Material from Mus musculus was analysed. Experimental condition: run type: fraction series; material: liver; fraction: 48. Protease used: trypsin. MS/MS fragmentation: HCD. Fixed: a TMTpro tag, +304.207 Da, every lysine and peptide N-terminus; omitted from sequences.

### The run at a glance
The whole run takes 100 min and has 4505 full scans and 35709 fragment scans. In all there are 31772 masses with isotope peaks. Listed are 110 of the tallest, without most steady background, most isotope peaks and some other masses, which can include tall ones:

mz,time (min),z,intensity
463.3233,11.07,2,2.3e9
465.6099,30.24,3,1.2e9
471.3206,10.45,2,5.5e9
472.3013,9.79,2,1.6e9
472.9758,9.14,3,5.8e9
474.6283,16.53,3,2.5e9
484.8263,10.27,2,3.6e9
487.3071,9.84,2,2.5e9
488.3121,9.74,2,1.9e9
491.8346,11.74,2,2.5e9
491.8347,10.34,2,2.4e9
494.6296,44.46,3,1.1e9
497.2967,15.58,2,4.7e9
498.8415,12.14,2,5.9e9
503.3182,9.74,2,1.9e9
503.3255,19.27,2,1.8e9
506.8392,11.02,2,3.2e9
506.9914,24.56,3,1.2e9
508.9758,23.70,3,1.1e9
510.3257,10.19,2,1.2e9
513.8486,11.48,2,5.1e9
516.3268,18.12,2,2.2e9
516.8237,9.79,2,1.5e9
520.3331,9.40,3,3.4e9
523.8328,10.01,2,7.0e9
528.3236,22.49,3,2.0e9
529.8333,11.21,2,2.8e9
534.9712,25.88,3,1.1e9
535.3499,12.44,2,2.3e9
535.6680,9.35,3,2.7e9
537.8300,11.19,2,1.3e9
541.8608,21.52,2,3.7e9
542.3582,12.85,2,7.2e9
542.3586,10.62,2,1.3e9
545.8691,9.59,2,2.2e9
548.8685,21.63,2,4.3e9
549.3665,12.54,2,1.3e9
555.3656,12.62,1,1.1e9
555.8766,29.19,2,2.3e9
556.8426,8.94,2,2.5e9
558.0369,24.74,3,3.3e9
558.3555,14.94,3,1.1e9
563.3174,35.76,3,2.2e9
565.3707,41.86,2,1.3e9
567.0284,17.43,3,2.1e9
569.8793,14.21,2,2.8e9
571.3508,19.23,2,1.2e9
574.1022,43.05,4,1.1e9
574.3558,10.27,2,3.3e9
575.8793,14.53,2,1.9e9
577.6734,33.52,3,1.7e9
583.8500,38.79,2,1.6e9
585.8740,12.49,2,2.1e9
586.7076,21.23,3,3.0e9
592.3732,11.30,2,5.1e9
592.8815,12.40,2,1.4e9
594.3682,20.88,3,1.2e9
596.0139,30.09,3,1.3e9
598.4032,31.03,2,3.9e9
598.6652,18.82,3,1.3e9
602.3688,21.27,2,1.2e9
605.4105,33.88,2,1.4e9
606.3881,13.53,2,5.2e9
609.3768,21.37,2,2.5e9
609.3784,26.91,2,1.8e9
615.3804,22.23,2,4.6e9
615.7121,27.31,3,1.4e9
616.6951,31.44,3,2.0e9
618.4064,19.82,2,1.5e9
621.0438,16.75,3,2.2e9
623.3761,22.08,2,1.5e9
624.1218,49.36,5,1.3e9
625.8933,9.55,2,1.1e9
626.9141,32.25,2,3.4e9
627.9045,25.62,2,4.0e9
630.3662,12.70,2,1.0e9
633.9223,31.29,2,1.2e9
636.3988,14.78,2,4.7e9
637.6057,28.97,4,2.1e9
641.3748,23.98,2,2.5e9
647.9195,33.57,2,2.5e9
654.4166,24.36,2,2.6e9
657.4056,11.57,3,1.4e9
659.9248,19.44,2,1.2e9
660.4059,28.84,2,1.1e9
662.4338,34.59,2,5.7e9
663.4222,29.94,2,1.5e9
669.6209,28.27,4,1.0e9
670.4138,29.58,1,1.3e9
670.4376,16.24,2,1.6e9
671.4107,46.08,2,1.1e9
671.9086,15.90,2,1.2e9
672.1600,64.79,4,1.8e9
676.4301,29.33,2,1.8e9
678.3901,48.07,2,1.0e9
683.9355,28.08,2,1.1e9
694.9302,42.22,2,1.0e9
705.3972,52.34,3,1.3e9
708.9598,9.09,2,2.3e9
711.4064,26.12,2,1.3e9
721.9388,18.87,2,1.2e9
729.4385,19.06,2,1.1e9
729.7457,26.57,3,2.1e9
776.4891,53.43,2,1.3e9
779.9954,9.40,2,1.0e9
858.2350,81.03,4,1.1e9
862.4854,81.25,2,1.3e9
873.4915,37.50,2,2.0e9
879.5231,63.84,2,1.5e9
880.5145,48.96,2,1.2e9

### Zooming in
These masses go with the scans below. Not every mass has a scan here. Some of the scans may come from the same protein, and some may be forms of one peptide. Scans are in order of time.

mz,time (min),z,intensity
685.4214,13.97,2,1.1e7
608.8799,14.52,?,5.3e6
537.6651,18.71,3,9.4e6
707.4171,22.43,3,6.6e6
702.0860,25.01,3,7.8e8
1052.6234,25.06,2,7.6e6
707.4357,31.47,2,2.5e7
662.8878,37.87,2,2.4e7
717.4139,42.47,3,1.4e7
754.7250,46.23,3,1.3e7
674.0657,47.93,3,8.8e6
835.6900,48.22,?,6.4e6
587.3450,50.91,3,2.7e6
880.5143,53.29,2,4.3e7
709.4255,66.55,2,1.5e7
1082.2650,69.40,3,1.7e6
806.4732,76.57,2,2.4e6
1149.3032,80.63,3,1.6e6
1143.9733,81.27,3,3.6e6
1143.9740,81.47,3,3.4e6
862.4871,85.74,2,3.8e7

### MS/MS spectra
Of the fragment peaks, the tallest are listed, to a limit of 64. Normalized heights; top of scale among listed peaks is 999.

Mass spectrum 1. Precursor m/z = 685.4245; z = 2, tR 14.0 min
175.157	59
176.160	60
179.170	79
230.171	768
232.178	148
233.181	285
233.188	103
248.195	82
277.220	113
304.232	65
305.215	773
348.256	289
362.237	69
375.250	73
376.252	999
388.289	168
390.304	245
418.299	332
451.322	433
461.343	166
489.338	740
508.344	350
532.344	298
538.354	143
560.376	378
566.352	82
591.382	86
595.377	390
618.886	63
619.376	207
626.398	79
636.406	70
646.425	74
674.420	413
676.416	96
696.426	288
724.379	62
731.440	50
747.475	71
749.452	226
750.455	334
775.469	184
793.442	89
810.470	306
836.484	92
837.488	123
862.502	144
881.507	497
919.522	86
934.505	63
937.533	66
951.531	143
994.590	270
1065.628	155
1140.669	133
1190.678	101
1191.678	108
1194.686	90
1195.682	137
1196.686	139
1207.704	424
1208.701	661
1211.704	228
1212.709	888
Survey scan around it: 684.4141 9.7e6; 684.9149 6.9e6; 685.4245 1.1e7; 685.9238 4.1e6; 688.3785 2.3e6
Top candidate: AIANTSGK
Est. probability: 99%
Annotation:
376.252	b(1)
305.215	intact tag
489.338	b(2)
881.507	y(6)
451.322	y(1)
674.420	b(4)
595.377	y(3)
560.376	b(3)
508.344	y(2)
810.470	y(5)
348.256	a(1)
696.426	y(4)
994.590	y(7)
775.469	b(5)
461.343	a(2)
862.502	b(6)
676.416	prec-H2O++
793.442	y(5)-NH3
919.522	b(7)
646.425	a(4)
747.475	a(5)

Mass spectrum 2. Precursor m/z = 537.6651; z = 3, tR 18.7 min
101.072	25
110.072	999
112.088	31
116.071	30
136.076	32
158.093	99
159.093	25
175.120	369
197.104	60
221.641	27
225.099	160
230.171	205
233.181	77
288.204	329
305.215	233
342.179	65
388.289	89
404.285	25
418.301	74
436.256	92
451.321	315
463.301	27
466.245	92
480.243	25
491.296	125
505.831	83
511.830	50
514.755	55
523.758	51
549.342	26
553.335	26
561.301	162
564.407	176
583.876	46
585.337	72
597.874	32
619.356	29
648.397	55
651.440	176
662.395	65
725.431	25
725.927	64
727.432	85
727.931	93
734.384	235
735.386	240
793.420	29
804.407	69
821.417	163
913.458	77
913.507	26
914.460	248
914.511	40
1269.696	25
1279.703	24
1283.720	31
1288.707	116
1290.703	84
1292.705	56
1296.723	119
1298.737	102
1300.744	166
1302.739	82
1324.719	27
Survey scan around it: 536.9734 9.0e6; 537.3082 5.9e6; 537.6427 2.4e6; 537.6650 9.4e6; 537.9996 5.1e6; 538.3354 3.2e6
Top candidate: LKAEGSEIR
Est. probability: 75%
Annotation:
175.120	y(1)
288.204	y(2)
305.215	intact tag
561.301	y(5)
158.093	y(1)-NH3
418.301	b(1)
662.395	b(7)++
597.874	b(6)++
112.088	Imm-R-NH3

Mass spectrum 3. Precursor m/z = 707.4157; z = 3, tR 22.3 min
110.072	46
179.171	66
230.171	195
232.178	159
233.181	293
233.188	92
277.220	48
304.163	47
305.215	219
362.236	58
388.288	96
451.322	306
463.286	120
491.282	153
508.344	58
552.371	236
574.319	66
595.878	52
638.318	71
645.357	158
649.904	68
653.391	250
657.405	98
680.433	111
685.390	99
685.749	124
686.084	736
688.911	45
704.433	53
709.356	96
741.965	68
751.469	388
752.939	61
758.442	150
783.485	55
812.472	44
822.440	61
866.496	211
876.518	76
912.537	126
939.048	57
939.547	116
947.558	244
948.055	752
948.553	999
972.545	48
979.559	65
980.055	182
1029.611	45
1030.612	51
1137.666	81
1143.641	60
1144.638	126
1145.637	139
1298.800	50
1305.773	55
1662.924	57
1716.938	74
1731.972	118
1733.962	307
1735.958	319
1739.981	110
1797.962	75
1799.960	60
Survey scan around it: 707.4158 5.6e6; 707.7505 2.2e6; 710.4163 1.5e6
Top candidate: GEM[+15.9949]AIKDAQTK
Est. probability: 99%
Annotation:
686.084	prec-CH4SO+++
751.469	y(4)
451.322	y(1)
552.371	y(2)
305.215	intact tag
866.496	y(5)
645.357	b(4)-CH4SO
491.282	b(2)
758.442	b(5)-CH4SO
463.286	a(2)
680.433	y(3)
685.390	b(7)++
709.356	b(4)
638.318	b(3)
649.904	y(6)++
741.965	y(8)++
574.319	b(3)-CH4SO
822.440	b(5)
362.236	b(1)
1305.773	b(7)-CH4SO
1298.800	y(6)

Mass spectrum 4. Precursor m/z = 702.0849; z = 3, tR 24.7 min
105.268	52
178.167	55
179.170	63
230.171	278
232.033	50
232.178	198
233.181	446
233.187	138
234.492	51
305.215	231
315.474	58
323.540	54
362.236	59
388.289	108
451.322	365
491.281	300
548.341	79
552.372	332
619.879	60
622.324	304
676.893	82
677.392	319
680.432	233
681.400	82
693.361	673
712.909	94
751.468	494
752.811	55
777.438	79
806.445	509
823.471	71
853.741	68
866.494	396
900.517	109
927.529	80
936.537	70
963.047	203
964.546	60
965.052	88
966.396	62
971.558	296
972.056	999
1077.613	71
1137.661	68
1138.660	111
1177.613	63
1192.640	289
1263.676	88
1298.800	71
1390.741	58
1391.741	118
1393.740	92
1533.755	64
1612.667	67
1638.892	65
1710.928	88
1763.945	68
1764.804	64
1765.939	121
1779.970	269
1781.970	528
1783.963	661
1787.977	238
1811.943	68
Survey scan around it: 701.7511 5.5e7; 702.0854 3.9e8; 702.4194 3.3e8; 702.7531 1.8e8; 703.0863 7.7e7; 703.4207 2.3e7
Against scan 3, the neutral mass is about 15.99 Da lighter. Recurring here: that scan's b(1), b(2), y(1), y(2), y(3), y(4), y(5) and y(6). Moved by the same mass, divided by the ion's charge: scan 3's b(3) to 622.324, b(4) to 693.361, b(5) to 806.445, b(7)++ to 677.392.
Top candidate: GEMAIKDAQTK
Est. probability: 99%
Annotation:
693.361	b(4)
806.445	b(5)
751.468	y(4)
866.494	y(5)
451.322	y(1)
552.372	y(2)
677.392	b(7)++
622.324	b(3)
491.281	b(2)
680.432	y(3)
305.215	intact tag
712.909	b(8)++
1298.800	y(6)
619.879	b(6)++
362.236	b(1)

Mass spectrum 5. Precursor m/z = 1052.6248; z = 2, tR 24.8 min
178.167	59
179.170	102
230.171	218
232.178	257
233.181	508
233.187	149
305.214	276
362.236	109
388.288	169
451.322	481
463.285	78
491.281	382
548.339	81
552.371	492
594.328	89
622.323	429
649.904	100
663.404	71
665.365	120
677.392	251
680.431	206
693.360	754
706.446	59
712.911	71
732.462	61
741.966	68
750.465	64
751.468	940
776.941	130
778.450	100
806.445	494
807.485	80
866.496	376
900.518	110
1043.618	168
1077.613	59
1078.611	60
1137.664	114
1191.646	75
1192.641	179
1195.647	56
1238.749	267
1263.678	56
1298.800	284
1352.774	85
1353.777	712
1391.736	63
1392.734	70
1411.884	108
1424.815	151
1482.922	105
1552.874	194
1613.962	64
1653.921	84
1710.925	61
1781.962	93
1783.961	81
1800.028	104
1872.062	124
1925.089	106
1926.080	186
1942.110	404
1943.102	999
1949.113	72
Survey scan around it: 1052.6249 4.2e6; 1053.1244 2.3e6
Same neutral mass as scan 4, at another charge and at about the same time. The peaks in common include that scan's b(7)++, b(8)++, y(1), y(2), y(3), y(4), y(5) and y(6).
Top candidate: GEMAIKDAQTK
Est. probability: 99%
Annotation:
751.468	y(4)
693.360	b(4)
1353.777	b(7)
806.445	b(5)
552.371	y(2)
451.322	y(1)
622.323	b(3)
491.281	b(2)
866.496	y(5)
1298.800	y(6)
305.214	intact tag
1238.749	b(6)
677.392	b(7)++
680.431	y(3)
1552.874	b(9)
1043.618	prec-H2O++
1424.815	b(8)
776.941	b(9)++
665.365	a(4)
362.236	b(1)
1411.884	y(7)
1482.922	y(8)
778.450	a(5)
649.904	y(6)++
594.328	a(3)
1653.921	b(10)
548.339	internal KD
807.485	y(9)++
463.285	a(2)
663.404	y(3)-NH3
712.911	b(8)++
741.966	y(8)++
1613.962	y(9)
732.462	internal AIKD
706.446	y(7)++

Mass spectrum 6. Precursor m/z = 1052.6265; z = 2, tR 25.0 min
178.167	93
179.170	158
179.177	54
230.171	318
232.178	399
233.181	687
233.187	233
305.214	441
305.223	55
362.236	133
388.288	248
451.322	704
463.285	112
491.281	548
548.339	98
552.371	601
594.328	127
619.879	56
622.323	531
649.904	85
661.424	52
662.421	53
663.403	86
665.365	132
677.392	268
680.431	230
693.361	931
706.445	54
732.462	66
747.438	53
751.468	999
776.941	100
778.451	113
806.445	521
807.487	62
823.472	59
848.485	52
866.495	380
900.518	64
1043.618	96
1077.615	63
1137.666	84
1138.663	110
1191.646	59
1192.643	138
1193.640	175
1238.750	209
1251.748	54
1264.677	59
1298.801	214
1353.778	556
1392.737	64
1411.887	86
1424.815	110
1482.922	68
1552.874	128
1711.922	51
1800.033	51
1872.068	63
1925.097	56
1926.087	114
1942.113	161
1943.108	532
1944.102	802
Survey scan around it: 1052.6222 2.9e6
The same precursor as scan 5 and at about the same time. Shared peaks include that scan's y(4), y(5), y(6), y(6)++, y(7), y(7)++, y(8) and y(9)++.
Top candidate: GEMAIKDAQTK
Est. probability: 99%
Annotation:
751.468	y(4)
693.361	b(4)
451.322	y(1)
552.371	y(2)
1353.778	b(7)
491.281	b(2)
622.323	b(3)
806.445	b(5)
305.214	intact tag
866.495	y(5)
677.392	b(7)++
680.431	y(3)
1298.801	y(6)
1238.750	b(6)
362.236	b(1)
665.365	a(4)
1552.874	b(9)
594.328	a(3)
778.451	a(5)
463.285	a(2)
1424.815	b(8)
776.941	b(9)++
548.339	internal KD
1043.618	prec-H2O++
663.403	y(3)-NH3
1411.887	y(7)
649.904	y(6)++
1482.922	y(8)
732.462	internal AIKD
807.487	y(9)++
619.879	b(6)++
706.445	y(7)++
747.438	internal KDAQ
662.421	y(3)-H2O
661.424	internal IKD
848.485	y(5)-H2O

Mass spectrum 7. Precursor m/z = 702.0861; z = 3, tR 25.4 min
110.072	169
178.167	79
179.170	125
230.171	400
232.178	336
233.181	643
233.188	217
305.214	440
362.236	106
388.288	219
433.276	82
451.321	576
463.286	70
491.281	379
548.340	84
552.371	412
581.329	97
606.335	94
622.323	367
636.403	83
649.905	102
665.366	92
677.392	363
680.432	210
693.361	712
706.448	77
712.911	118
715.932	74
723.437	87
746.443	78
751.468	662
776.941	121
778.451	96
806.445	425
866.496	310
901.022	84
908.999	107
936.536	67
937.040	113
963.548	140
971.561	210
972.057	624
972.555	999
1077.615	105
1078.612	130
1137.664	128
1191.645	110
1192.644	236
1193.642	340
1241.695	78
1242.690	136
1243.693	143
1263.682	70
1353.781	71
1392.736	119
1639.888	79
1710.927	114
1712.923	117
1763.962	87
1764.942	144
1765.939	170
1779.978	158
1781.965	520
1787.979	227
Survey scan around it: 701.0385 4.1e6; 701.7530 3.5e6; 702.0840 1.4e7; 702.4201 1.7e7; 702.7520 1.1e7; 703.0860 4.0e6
Same neutral mass as scan 5, in a different charge state. Recurring here: that scan's b(9)++, y(1), y(2), y(3), y(4), y(5), y(6)++ and y(7)++.
Top candidate: GEMAIKDAQTK
Est. probability: 99%
Annotation:
693.361	b(4)
751.468	y(4)
451.321	y(1)
305.214	intact tag
806.445	b(5)
552.371	y(2)
491.281	b(2)
622.323	b(3)
677.392	b(7)++
866.496	y(5)
680.432	y(3)
776.941	b(9)++
712.911	b(8)++
362.236	b(1)
649.905	y(6)++
778.451	a(5)
665.366	a(4)
706.448	y(7)++
1353.781	b(7)
463.286	a(2)

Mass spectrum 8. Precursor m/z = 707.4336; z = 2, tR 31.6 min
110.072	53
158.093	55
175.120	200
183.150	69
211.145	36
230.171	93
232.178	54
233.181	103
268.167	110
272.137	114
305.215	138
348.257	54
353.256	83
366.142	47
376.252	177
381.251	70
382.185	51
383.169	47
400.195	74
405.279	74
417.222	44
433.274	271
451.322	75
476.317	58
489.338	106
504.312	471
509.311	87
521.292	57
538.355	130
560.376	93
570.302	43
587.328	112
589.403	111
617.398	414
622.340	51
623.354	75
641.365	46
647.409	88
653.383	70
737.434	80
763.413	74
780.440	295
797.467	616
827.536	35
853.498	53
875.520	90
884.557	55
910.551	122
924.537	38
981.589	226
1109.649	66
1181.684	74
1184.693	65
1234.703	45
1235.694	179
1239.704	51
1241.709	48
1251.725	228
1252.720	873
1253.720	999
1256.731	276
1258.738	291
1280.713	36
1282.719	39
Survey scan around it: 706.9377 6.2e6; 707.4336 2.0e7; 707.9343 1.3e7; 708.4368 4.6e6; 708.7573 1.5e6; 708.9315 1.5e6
Top candidate: QAIPIGLQNR
Est. probability: 99%
Annotation:
797.467	y(7)
504.312	b(2)
617.398	b(3)
780.440	y(7)-NH3
433.274	b(1)
981.589	y(9)
175.120	y(1)
305.215	intact tag
910.551	y(8)
272.137	y(2)-NH3
587.328	y(5)
589.403	a(3)
268.167	internal PIG
509.311	internal PIGLQ
623.354	internal PIGLQN
400.195	y(3)-NH3
405.279	a(1)
381.251	internal IPIG
476.317	a(2)
158.093	y(1)-NH3
884.557	b(6)
417.222	y(3)
570.302	y(5)-NH3
827.536	b(5)
Further peaks fit a co-eluting peptide: ALASIDSK (2+), giving y(1) 451.322, b(2) 489.338, y(2) 538.355, b(3) 560.376, b(4) 647.409, y(3) 653.383, y(5) 853.498, b(6) 875.520, y(6) 924.537

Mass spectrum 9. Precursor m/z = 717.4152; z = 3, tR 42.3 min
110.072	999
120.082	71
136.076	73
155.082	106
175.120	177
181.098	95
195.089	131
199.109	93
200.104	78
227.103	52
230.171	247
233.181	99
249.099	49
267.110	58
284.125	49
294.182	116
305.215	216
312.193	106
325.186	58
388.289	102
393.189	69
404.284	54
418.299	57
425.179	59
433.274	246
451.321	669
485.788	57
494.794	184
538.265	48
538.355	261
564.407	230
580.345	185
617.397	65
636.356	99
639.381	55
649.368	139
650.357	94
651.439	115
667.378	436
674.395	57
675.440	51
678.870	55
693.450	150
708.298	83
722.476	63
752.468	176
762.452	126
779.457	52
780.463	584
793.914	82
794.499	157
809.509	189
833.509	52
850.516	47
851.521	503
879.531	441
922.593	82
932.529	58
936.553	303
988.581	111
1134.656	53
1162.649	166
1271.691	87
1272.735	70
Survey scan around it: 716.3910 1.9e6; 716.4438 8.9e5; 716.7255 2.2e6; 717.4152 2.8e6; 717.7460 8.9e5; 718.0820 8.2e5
Top candidate: QFSLVGPEHGTEIK
Est. probability: 99%
Annotation:
110.072	Imm-H
451.321	y(1)
780.463	b(4)
851.521	y(5)
879.531	b(5)
667.378	b(3)
936.553	b(6)
433.274	b(1)
564.407	y(2)
305.215	intact tag
580.345	b(2)
494.794	y(6)++
752.468	a(4)
1162.649	b(8)
794.499	y(4)
693.450	y(3)
649.368	b(3)-H2O
195.089	internal HG
762.452	b(4)-H2O
988.581	y(6)
155.082	internal GP
636.356	y(9)++
650.357	b(9)++
199.109	internal PE-CO
1271.691	y(9)
793.914	b(12)++
120.082	Imm-F
425.179	internal EHGT
267.110	internal EH
485.788	y(6)-H2O++
639.381	a(3)
678.870	b(10)++
1134.656	a(8)
227.103	internal PE
833.509	y(5)-H2O
675.440	y(3)-H2O
284.125	internal GPE
249.099	internal EH-H2O

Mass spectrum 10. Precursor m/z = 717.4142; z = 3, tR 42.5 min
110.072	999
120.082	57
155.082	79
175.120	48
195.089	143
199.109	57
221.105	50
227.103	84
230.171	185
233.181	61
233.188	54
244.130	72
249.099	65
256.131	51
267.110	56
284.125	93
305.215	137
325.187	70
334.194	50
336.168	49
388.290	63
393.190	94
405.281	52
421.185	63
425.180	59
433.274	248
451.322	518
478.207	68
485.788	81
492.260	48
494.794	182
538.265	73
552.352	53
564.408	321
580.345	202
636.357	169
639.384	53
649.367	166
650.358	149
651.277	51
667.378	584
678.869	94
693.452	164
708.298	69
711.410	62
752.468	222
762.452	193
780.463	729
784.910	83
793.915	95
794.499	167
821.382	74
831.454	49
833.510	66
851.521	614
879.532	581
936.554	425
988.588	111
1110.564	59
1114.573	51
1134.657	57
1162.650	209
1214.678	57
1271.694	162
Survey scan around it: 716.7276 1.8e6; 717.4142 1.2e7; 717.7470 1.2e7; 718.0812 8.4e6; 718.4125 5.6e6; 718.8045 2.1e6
Same precursor as scan 9 and at about the same time. Recurring here: that scan's y(2), y(3), y(4), y(5), y(6), y(6)++, y(9) and y(9)++.
Top candidate: QFSLVGPEHGTEIK
Est. probability: 99%
Annotation:
110.072	Imm-H
780.463	b(4)
851.521	y(5)
667.378	b(3)
879.532	b(5)
451.322	y(1)
936.554	b(6)
564.408	y(2)
433.274	b(1)
752.468	a(4)
1162.650	b(8)
580.345	b(2)
762.452	b(4)-H2O
494.794	y(6)++
636.357	y(9)++
794.499	y(4)
649.367	b(3)-H2O
693.452	y(3)
1271.694	y(9)
650.358	b(9)++
195.089	internal HG
305.215	intact tag
988.588	y(6)
793.915	b(12)++
678.869	b(10)++
284.125	internal GPE
227.103	internal PE
784.910	b(12)-H2O++
485.788	y(6)-H2O++
155.082	internal GP
833.510	y(5)-H2O
249.099	internal EH-H2O
421.185	internal GPEH
711.410	prec-H2O+++
425.180	internal EHGT
1134.657	a(8)
120.082	Imm-F
199.109	internal PE-CO
1214.678	y(8)
267.110	internal EH
552.352	a(2)
639.384	a(3)
405.281	a(1)
651.277	internal PEHGTE

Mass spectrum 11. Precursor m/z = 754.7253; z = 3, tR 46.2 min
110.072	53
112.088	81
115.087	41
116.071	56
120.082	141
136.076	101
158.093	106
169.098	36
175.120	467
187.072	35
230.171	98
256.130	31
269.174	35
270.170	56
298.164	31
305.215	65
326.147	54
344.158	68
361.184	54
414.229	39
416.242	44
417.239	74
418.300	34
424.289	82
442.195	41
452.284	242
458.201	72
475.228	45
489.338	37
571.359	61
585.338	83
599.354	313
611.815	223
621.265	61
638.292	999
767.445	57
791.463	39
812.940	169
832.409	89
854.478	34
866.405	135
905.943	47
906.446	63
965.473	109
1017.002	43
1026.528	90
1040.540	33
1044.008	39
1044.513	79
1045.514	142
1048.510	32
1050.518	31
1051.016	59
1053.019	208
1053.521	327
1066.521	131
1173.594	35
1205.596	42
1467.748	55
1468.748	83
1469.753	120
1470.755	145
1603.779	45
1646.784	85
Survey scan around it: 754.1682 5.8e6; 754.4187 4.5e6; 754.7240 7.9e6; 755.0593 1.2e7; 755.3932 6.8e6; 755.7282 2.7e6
Top candidate: FFPASADRTVIDYNGER
Est. probability: 99%
Annotation:
638.292	y(5)
175.120	y(1)
599.354	b(2)
452.284	b(1)
611.815	y(10)++
812.940	b(12)++
120.082	Imm-F
866.405	y(7)
1066.521	y(9)
965.473	y(8)
158.093	y(1)-NH3
136.076	Imm-Y
832.409	y(15)++
1646.784	y(15)-NH3
424.289	a(1)
112.088	Imm-R-NH3
458.201	y(4)-NH3
344.158	y(3)-NH3
305.215	intact tag
906.446	y(16)++ isotope
621.265	y(5)-NH3
571.359	a(2)
767.445	b(4)
361.184	y(3)
905.943	y(16)++
475.228	y(4)
1205.596	y(10)-NH3
442.195	internal PASAD
169.098	internal PA
187.072	internal AD
854.478	b(5)
1040.540	b(7)
1048.510	y(9)-H2O
256.130	internal PAS

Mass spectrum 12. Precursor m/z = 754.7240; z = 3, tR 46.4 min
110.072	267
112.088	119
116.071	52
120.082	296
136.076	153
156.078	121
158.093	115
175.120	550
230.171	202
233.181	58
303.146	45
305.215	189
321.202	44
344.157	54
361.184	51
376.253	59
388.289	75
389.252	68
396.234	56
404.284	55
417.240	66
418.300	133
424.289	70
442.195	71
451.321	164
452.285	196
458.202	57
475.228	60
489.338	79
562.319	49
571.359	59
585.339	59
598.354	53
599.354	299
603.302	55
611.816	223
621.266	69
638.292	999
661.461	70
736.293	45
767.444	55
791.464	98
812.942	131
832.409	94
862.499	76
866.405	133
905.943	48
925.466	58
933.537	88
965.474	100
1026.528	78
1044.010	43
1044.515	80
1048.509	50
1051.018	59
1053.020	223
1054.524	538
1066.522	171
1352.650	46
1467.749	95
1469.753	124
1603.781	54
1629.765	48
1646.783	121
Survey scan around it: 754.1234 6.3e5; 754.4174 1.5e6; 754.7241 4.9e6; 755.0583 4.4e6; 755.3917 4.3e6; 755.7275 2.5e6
Same precursor as scan 11 and at about the same time. Shared peaks include that scan's y(4), y(5), y(7), y(8), y(9), y(10)++, y(15)++ and y(16)++.
Top candidate: FFPASADRTVIDYNGER
Est. probability: 99%
Annotation:
638.292	y(5)
175.120	y(1)
599.354	b(2)
120.082	Imm-F
611.816	y(10)++
452.285	b(1)
305.215	intact tag
1066.522	y(9)
136.076	Imm-Y
866.405	y(7)
812.942	b(12)++
1646.783	y(15)-NH3
112.088	Imm-R-NH3
158.093	y(1)-NH3
965.474	y(8)
832.409	y(15)++
442.195	internal PASAD
424.289	a(1)
621.266	y(5)-NH3
475.228	y(4)
571.359	a(2)
458.202	y(4)-NH3
767.444	b(4)
603.302	y(10)-NH3++
344.157	y(3)-NH3
361.184	y(3)
1048.509	y(9)-H2O
905.943	y(16)++
736.293	y(6)-NH3

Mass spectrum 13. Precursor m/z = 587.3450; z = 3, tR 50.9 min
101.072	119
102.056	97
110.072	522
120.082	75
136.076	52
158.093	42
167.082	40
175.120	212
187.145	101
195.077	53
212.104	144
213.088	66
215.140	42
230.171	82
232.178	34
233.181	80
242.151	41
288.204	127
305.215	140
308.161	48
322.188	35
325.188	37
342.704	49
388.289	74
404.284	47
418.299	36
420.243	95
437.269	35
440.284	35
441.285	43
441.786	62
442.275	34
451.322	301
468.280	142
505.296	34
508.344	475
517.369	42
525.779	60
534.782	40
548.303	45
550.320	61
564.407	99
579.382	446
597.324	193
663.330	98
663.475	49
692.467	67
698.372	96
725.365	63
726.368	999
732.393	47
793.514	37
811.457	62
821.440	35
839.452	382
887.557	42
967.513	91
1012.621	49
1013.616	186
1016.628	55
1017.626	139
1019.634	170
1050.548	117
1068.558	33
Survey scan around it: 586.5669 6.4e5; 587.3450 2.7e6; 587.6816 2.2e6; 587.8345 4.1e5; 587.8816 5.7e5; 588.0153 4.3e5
Top candidate: YEELQTLAGK
Est. probability: 99%
Annotation:
726.368	b(3)
508.344	y(2)
579.382	y(3)
839.452	b(4)
451.322	y(1)
597.324	b(2)
468.280	b(1)
305.215	intact tag
1017.626	y(7)-NH3
101.072	Imm-Q
1050.548	b(6)-H2O
187.145	internal TL-CO
102.056	Imm-E
698.372	a(3)
967.513	b(5)
692.467	y(4)
811.457	a(4)
136.076	Imm-Y
215.140	internal TL
242.151	internal LQ
793.514	y(5)
440.284	a(1)
821.440	b(4)-H2O
1068.558	b(6)

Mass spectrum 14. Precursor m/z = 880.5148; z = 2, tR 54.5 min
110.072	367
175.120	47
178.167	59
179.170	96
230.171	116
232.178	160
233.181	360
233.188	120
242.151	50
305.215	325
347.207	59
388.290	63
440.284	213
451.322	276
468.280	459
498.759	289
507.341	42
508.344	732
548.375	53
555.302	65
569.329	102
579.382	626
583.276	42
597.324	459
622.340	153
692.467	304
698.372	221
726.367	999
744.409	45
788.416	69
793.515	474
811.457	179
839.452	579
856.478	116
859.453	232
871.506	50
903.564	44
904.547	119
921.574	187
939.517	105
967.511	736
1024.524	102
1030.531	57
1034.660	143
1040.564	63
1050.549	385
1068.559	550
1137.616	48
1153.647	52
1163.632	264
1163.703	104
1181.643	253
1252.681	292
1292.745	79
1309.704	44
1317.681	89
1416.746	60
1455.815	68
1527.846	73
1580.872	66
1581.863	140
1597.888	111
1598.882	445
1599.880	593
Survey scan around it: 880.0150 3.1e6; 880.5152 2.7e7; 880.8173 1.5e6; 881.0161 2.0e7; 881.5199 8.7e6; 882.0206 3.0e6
Same neutral mass as scan 13, in a different charge state, but 4 min later. The peaks in common include scan 13's b(4), b(5), b(6), y(1), y(2), y(3), y(4) and y(5).
Top candidate: YEELQTLAGK
Est. probability: 99%
Annotation:
726.367	b(3)
967.511	b(5)
508.344	y(2)
579.382	y(3)
839.452	b(4)
1068.559	b(6)
793.515	y(5)
468.280	b(1)
597.324	b(2)
1050.549	b(6)-H2O
305.215	intact tag
692.467	y(4)
1252.681	b(8)
451.322	y(1)
1163.632	b(7)-H2O
1181.643	b(7)
698.372	a(3)
440.284	a(1)
921.574	y(6)
811.457	a(4)
1034.660	y(7)
904.547	y(6)-NH3
939.517	a(5)
1163.703	y(8)
569.329	a(2)
1292.745	y(9)
1040.564	a(6)
1153.647	a(7)
871.506	prec-H2O++
242.151	internal LQ
1309.704	b(9)
903.564	y(6)-H2O

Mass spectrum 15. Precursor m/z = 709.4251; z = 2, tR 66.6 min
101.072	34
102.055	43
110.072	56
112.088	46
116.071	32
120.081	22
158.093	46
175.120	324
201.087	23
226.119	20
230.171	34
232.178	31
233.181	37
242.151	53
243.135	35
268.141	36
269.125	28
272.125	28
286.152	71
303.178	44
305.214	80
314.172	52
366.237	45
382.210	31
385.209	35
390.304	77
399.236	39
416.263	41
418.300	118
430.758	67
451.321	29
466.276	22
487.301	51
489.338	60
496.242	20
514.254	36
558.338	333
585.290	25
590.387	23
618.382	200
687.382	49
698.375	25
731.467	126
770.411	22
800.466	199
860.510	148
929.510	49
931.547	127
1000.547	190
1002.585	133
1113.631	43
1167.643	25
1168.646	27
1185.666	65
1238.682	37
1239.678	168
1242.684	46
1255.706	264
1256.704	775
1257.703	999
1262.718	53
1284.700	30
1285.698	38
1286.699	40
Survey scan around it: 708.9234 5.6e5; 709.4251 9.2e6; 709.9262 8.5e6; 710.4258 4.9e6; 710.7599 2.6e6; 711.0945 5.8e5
Top candidate: LAELEAALQR
Est. probability: 99%
Annotation:
558.338	y(5)
175.120	y(1)
618.382	b(3)
800.466	y(7)
1000.547	y(9)
860.510	b(5)
1002.585	b(7)
931.547	b(6)
731.467	b(4)
418.300	b(1)
305.214	intact tag
390.304	a(1)
286.152	y(2)-NH3
489.338	b(2)
242.151	internal LQ
314.172	internal AEL
487.301	y(4)
929.510	y(8)
687.382	y(6)
158.093	y(1)-NH3
112.088	Imm-R-NH3
303.178	y(2)
102.055	Imm-E
416.263	y(3)
399.236	y(3)-NH3
385.209	internal LEAA
243.135	internal EL
101.072	Imm-Q
272.125	internal EAA
590.387	a(3)
201.087	internal AE

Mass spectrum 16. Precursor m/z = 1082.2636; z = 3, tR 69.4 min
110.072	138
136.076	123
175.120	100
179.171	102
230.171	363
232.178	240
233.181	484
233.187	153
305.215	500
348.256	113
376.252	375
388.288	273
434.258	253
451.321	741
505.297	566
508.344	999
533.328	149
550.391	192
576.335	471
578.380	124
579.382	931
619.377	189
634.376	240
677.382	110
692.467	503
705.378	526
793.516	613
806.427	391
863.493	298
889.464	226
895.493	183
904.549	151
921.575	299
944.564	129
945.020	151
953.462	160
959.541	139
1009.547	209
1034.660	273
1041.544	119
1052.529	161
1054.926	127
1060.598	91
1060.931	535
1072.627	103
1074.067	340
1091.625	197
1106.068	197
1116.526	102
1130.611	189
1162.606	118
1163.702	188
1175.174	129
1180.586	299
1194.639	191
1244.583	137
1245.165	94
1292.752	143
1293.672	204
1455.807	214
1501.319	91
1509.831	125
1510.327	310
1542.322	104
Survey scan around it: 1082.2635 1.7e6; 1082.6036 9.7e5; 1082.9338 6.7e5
Relative to scan 14, the neutral mass is about 1484.75 Da heavier. Shared peaks include scan 14's y(2), y(3), y(4), y(5), y(6), y(7), y(8) and y(9).
Top candidate: AEAETM[+15.9949]YQIKYEELQTLAGK
Est. probability: 99%
Annotation:
508.344	y(2)
579.382	y(3)
451.321	y(1)
793.516	y(5)
505.297	b(2)
1060.931	prec-CH4SO+++
705.378	b(4)
692.467	y(4)
305.215	intact tag
576.335	b(3)
806.427	b(5)
376.252	b(1)
921.575	y(6)
1180.586	b(8)-CH4SO
1034.660	y(7)
889.464	b(6)-CH4SO
1455.807	y(10)
1293.672	b(9)-CH4SO
1106.068	b(13)++
1163.702	y(8)
895.493	b(10)++
1052.529	b(7)-CH4SO
953.462	b(6)
904.549	y(6)-NH3
1292.752	y(9)
1244.583	b(8)
944.564	y(11)++
136.076	Imm-Y
1041.544	b(12)++
1162.606	b(14)++
348.256	a(1)
677.382	a(4)
1116.526	b(7)

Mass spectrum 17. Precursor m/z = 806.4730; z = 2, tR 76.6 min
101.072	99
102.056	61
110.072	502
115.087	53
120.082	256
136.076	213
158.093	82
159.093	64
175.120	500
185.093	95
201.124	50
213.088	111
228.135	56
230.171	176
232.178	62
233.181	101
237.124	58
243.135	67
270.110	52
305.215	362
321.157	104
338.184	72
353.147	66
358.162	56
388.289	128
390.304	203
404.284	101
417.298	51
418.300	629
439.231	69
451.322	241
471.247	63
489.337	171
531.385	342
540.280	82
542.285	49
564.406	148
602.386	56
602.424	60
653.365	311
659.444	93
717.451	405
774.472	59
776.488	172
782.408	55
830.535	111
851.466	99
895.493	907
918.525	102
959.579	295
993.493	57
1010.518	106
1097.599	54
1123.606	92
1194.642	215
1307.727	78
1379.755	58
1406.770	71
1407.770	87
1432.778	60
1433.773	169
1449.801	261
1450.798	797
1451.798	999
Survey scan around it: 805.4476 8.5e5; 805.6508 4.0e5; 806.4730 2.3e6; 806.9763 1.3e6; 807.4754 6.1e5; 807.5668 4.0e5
Top candidate: LALDIEITTYR
Est. probability: 99%
Annotation:
895.493	y(7)
418.300	b(1)
175.120	y(1)
717.451	b(4)
305.215	intact tag
653.365	y(5)
959.579	b(6)
1194.642	y(10)
136.076	Imm-Y
390.304	a(1)
489.337	b(2)
830.535	b(5)
1010.518	y(8)
321.157	y(2)-NH3
1123.606	y(9)
540.280	y(4)
158.093	y(1)-NH3
338.184	y(2)
439.231	y(3)
243.135	internal IE
471.247	internal LDIE
102.056	Imm-E
602.424	b(3)
993.493	y(8)-NH3
358.162	internal DIE
782.408	y(6)

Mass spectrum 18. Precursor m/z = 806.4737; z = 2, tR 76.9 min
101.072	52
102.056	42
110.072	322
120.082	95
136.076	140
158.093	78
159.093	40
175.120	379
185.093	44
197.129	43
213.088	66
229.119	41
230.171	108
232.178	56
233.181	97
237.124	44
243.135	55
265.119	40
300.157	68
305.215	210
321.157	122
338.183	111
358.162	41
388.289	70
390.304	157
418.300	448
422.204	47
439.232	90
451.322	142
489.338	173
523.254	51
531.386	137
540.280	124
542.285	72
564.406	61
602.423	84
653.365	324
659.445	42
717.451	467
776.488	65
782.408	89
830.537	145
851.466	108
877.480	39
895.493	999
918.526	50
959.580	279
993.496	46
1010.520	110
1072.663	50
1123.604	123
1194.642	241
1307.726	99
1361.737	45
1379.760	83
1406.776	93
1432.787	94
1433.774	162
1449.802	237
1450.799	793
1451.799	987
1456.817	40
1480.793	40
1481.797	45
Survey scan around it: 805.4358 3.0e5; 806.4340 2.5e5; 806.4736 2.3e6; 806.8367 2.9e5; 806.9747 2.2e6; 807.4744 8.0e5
The same precursor as scan 17 and at about the same time. Recurring here: scan 17's y(3), y(4), y(5), y(6), y(7), y(8), y(9) and y(10).
Top candidate: LALDIEITTYR
Est. probability: 99%
Annotation:
895.493	y(7)
717.451	b(4)
418.300	b(1)
175.120	y(1)
653.365	y(5)
959.580	b(6)
1194.642	y(10)
305.215	intact tag
489.338	b(2)
390.304	a(1)
830.537	b(5)
136.076	Imm-Y
540.280	y(4)
1123.604	y(9)
321.157	y(2)-NH3
338.183	y(2)
1010.520	y(8)
439.232	y(3)
782.408	y(6)
602.423	b(3)
158.093	y(1)-NH3
300.157	internal ALD
243.135	internal IE
523.254	y(4)-NH3
1072.663	b(7)
422.204	y(3)-NH3
993.496	y(8)-NH3
237.124	internal TY-CO
102.056	Imm-E
229.119	internal LD
358.162	internal DIE
265.119	internal TY
877.480	y(7)-H2O

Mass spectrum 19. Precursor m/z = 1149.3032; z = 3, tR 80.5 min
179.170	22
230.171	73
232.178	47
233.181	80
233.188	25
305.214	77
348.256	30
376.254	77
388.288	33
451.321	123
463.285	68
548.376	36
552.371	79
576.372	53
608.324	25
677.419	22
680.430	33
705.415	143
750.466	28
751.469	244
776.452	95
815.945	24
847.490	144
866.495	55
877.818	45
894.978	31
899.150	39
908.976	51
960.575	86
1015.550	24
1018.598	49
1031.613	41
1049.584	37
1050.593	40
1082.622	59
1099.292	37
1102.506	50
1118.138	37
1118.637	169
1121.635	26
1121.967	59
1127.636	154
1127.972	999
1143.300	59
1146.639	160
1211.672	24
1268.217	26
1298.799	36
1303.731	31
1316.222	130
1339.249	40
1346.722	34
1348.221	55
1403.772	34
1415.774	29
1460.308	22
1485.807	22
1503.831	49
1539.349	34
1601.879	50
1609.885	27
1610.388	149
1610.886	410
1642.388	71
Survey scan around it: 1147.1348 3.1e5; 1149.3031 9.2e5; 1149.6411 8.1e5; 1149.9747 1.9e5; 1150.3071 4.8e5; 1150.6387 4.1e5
Against scan 3, the neutral mass is about 1325.66 Da heavier. Recurring here: scan 3's y(1), y(2), y(3), y(4), y(5) and y(6). Moved by the same mass, divided by the ion's charge: scan 3's b(7)++ to 1348.221 (b(20)++ here).
Top candidate: ASLEAAIADAEQRGEM[+15.9949]AIKDAQTK
Est. probability: 99%
Annotation:
1127.972	prec-CH4SO+++
751.469	y(4)
1146.639	b(9)
847.490	b(6)
705.415	b(4)
451.321	y(1)
776.452	b(5)
960.575	b(7)
552.371	y(2)
376.254	b(1)
305.214	intact tag
463.285	b(2)
1143.300	prec-H2O+++
1348.221	b(20)++
866.495	y(5)
576.372	b(3)
908.976	b(15)++
1018.598	y(13)-CH4SO++
1031.613	b(8)
1050.593	y(13)++
1298.799	y(6)
548.376	a(3)
1346.722	b(11)
680.430	y(3)
348.256	a(1)
815.945	b(13)++
677.419	a(4)

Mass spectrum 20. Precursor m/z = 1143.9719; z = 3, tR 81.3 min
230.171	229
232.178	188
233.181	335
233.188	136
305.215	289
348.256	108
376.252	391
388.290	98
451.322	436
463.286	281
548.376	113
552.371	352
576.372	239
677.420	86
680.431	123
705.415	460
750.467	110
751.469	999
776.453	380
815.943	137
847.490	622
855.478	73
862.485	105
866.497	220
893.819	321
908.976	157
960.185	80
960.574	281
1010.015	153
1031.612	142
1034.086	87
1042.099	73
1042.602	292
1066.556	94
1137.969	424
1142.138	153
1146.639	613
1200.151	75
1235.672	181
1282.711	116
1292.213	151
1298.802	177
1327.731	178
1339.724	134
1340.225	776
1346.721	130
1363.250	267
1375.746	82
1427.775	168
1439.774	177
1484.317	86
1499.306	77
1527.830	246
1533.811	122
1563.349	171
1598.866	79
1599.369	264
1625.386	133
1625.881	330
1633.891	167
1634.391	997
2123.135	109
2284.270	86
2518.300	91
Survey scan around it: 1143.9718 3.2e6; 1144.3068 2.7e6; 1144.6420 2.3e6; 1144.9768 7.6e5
Compared with scan 19, the neutral mass is about 15.99 Da lighter. Recurring here: that scan's b(13)++, b(15)++, y(1), y(2), y(3), y(4), y(5) and y(6). Moved by the same mass, divided by the ion's charge: that scan's b(20)++ to 1340.225, y(13)++ to 1042.602.
Top candidate: ASLEAAIADAEQRGEMAIKDAQTK
Est. probability: 99%
Annotation:
751.469	y(4)
1340.225	b(20)++
847.490	b(6)
1146.639	b(9)
705.415	b(4)
451.322	y(1)
1137.969	prec-H2O+++
376.252	b(1)
776.453	b(5)
552.371	y(2)
1042.602	y(13)++
305.215	intact tag
463.286	b(2)
960.574	b(7)
1363.250	y(20)++
1527.830	y(23)++
576.372	b(3)
866.497	y(5)
1235.672	y(17)++
1327.731	y(19)++
1298.802	y(6)
1439.774	b(22)++
1427.775	y(21)++
908.976	b(15)++
1010.015	b(17)++
1292.213	y(18)++
1031.612	b(8)
815.943	b(13)++
1346.721	b(11)
680.431	y(3)
1282.711	b(19)++
548.376	a(3)
348.256	a(1)
1066.556	b(18)++
1034.086	y(13)-NH3++
2284.270	y(15)
677.420	a(4)
1484.317	y(22)++
1375.746	b(21)++
1200.151	y(16)++

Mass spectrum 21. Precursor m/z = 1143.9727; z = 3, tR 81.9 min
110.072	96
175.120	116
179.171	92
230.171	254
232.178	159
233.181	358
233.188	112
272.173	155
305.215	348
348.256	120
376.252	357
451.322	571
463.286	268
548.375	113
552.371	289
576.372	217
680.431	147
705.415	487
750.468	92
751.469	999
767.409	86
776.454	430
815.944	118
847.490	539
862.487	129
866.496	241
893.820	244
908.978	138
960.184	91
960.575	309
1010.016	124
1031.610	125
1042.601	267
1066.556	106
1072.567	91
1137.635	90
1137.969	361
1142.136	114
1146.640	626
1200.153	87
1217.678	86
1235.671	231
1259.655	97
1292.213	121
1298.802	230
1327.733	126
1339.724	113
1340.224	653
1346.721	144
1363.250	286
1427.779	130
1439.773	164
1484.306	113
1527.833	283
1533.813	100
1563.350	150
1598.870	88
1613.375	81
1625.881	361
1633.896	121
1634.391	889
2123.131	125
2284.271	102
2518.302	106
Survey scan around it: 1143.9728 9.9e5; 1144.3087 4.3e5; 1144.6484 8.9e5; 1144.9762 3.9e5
The same precursor as scan 20. Recurring here: scan 20's y(16)++, y(17)++, y(18)++, y(19)++, y(20)++, y(21)++, y(22)++ and y(23)++.
Top candidate: ASLEAAIADAEQRGEMAIKDAQTK
Est. probability: 99%
Annotation:
751.469	y(4)
1340.224	b(20)++
1146.640	b(9)
451.322	y(1)
847.490	b(6)
705.415	b(4)
776.454	b(5)
1137.969	prec-H2O+++
376.252	b(1)
305.215	intact tag
960.575	b(7)
552.371	y(2)
1363.250	y(20)++
1527.833	y(23)++
463.286	b(2)
1042.601	y(13)++
866.496	y(5)
1235.671	y(17)++
1298.802	y(6)
576.372	b(3)
1439.773	b(22)++
680.431	y(3)
1346.721	b(11)
908.978	b(15)++
1427.779	y(21)++
1327.733	y(19)++
1031.610	b(8)
1010.016	b(17)++
1292.213	y(18)++
348.256	a(1)
815.944	b(13)++
1484.306	y(22)++
548.375	a(3)
1066.556	b(18)++
2284.271	y(15)
1200.153	y(16)++
1217.678	b(10)

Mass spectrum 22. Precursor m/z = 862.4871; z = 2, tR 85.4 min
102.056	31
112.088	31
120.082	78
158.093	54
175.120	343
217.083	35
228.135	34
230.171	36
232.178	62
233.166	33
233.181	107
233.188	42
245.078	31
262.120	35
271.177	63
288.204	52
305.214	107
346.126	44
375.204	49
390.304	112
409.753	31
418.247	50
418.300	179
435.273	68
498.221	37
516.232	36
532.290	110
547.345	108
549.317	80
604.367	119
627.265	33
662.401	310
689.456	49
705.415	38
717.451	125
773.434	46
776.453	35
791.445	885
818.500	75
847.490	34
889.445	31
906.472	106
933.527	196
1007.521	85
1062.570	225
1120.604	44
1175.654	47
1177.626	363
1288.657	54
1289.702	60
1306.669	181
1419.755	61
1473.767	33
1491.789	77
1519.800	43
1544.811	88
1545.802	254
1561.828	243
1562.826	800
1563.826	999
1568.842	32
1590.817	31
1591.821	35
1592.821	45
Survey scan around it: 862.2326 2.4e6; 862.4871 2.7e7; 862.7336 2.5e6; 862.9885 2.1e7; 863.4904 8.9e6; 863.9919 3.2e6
Top candidate: LEGLTDEINFLR
Est. probability: 99%
Annotation:
791.445	y(6)
1177.626	y(10)
175.120	y(1)
662.401	y(5)
1062.570	b(7)
933.527	b(6)
1306.669	y(11)
418.300	b(1)
717.451	b(4)
604.367	b(3)
390.304	a(1)
532.290	y(4)-NH3
547.345	b(2)
305.214	intact tag
906.472	y(7)
1007.521	y(8)
549.317	y(4)
120.082	Imm-F
818.500	b(5)
435.273	y(3)
271.177	y(2)-NH3
1289.702	b(9)
1288.657	y(11)-H2O
158.093	y(1)-NH3
288.204	y(2)
418.247	y(3)-NH3
689.456	a(4)
375.204	internal INF
1175.654	b(8)
773.434	y(6)-H2O
346.126	internal TDE
1120.604	y(9)
217.083	internal TD
262.120	internal NF
228.135	internal IN
889.445	y(7)-NH3
102.056	Imm-E
112.088	Imm-R-NH3
245.078	internal DE

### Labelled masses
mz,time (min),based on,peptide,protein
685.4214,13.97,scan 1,AIANTSGK,Gvin1
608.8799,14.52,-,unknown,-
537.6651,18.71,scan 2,LKAEGSEIR (uncertain),"P4hb, if the peptide is right"
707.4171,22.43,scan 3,GEM[+15.9949]AIKDAQTK,Krt8 (or a close relative)
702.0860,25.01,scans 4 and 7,GEMAIKDAQTK,Krt8 (or a close relative)
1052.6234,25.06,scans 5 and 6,GEMAIKDAQTK,Krt8 (or a close relative)
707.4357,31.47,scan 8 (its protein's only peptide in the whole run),QAIPIGLQNR,Ddx23 (rests on one peptide)
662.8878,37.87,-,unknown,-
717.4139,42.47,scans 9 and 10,QFSLVGPEHGTEIK,Gvin1
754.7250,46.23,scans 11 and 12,FFPASADRTVIDYNGER,P4hb
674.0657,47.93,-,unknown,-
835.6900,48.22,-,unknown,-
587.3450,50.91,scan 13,YEELQTLAGK,Krt8 (or a close relative)
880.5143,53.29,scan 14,YEELQTLAGK,Krt8 (or a close relative)
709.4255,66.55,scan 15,LAELEAALQR,Krt8 (or a close relative)
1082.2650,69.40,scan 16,AEAETM[+15.9949]YQIKYEELQTLAGK,Krt8 (or a close relative)
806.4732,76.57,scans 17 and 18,LALDIEITTYR,Krt8 (or a close relative)
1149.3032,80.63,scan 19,ASLEAAIADAEQRGEM[+15.9949]AIKDAQTK,Krt8 (or a close relative)
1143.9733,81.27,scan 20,ASLEAAIADAEQRGEMAIKDAQTK,Krt8 (or a close relative)
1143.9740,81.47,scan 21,ASLEAAIADAEQRGEMAIKDAQTK,Krt8 (or a close relative)
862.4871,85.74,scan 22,LEGLTDEINFLR,Krt8 (or a close relative)

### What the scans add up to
- Scans 1, 9 and 10: 2 peptides of Interferon-induced very large GTPase 1 (Gvin1, Q80SU7). These scans cover residues 216-229 and 1188-1195 of its 2427 residues.
- Scans 3, 4, 5, 6, 7, 13, 14, 15, 16, 17, 18, 19, 20, 21 and 22: 7 peptides of Keratin, type II cytoskeletal 8 (Krt8, P11679). These scans cover residues 220-231, 282-301, 335-368 and 388-398 of its 490 residues.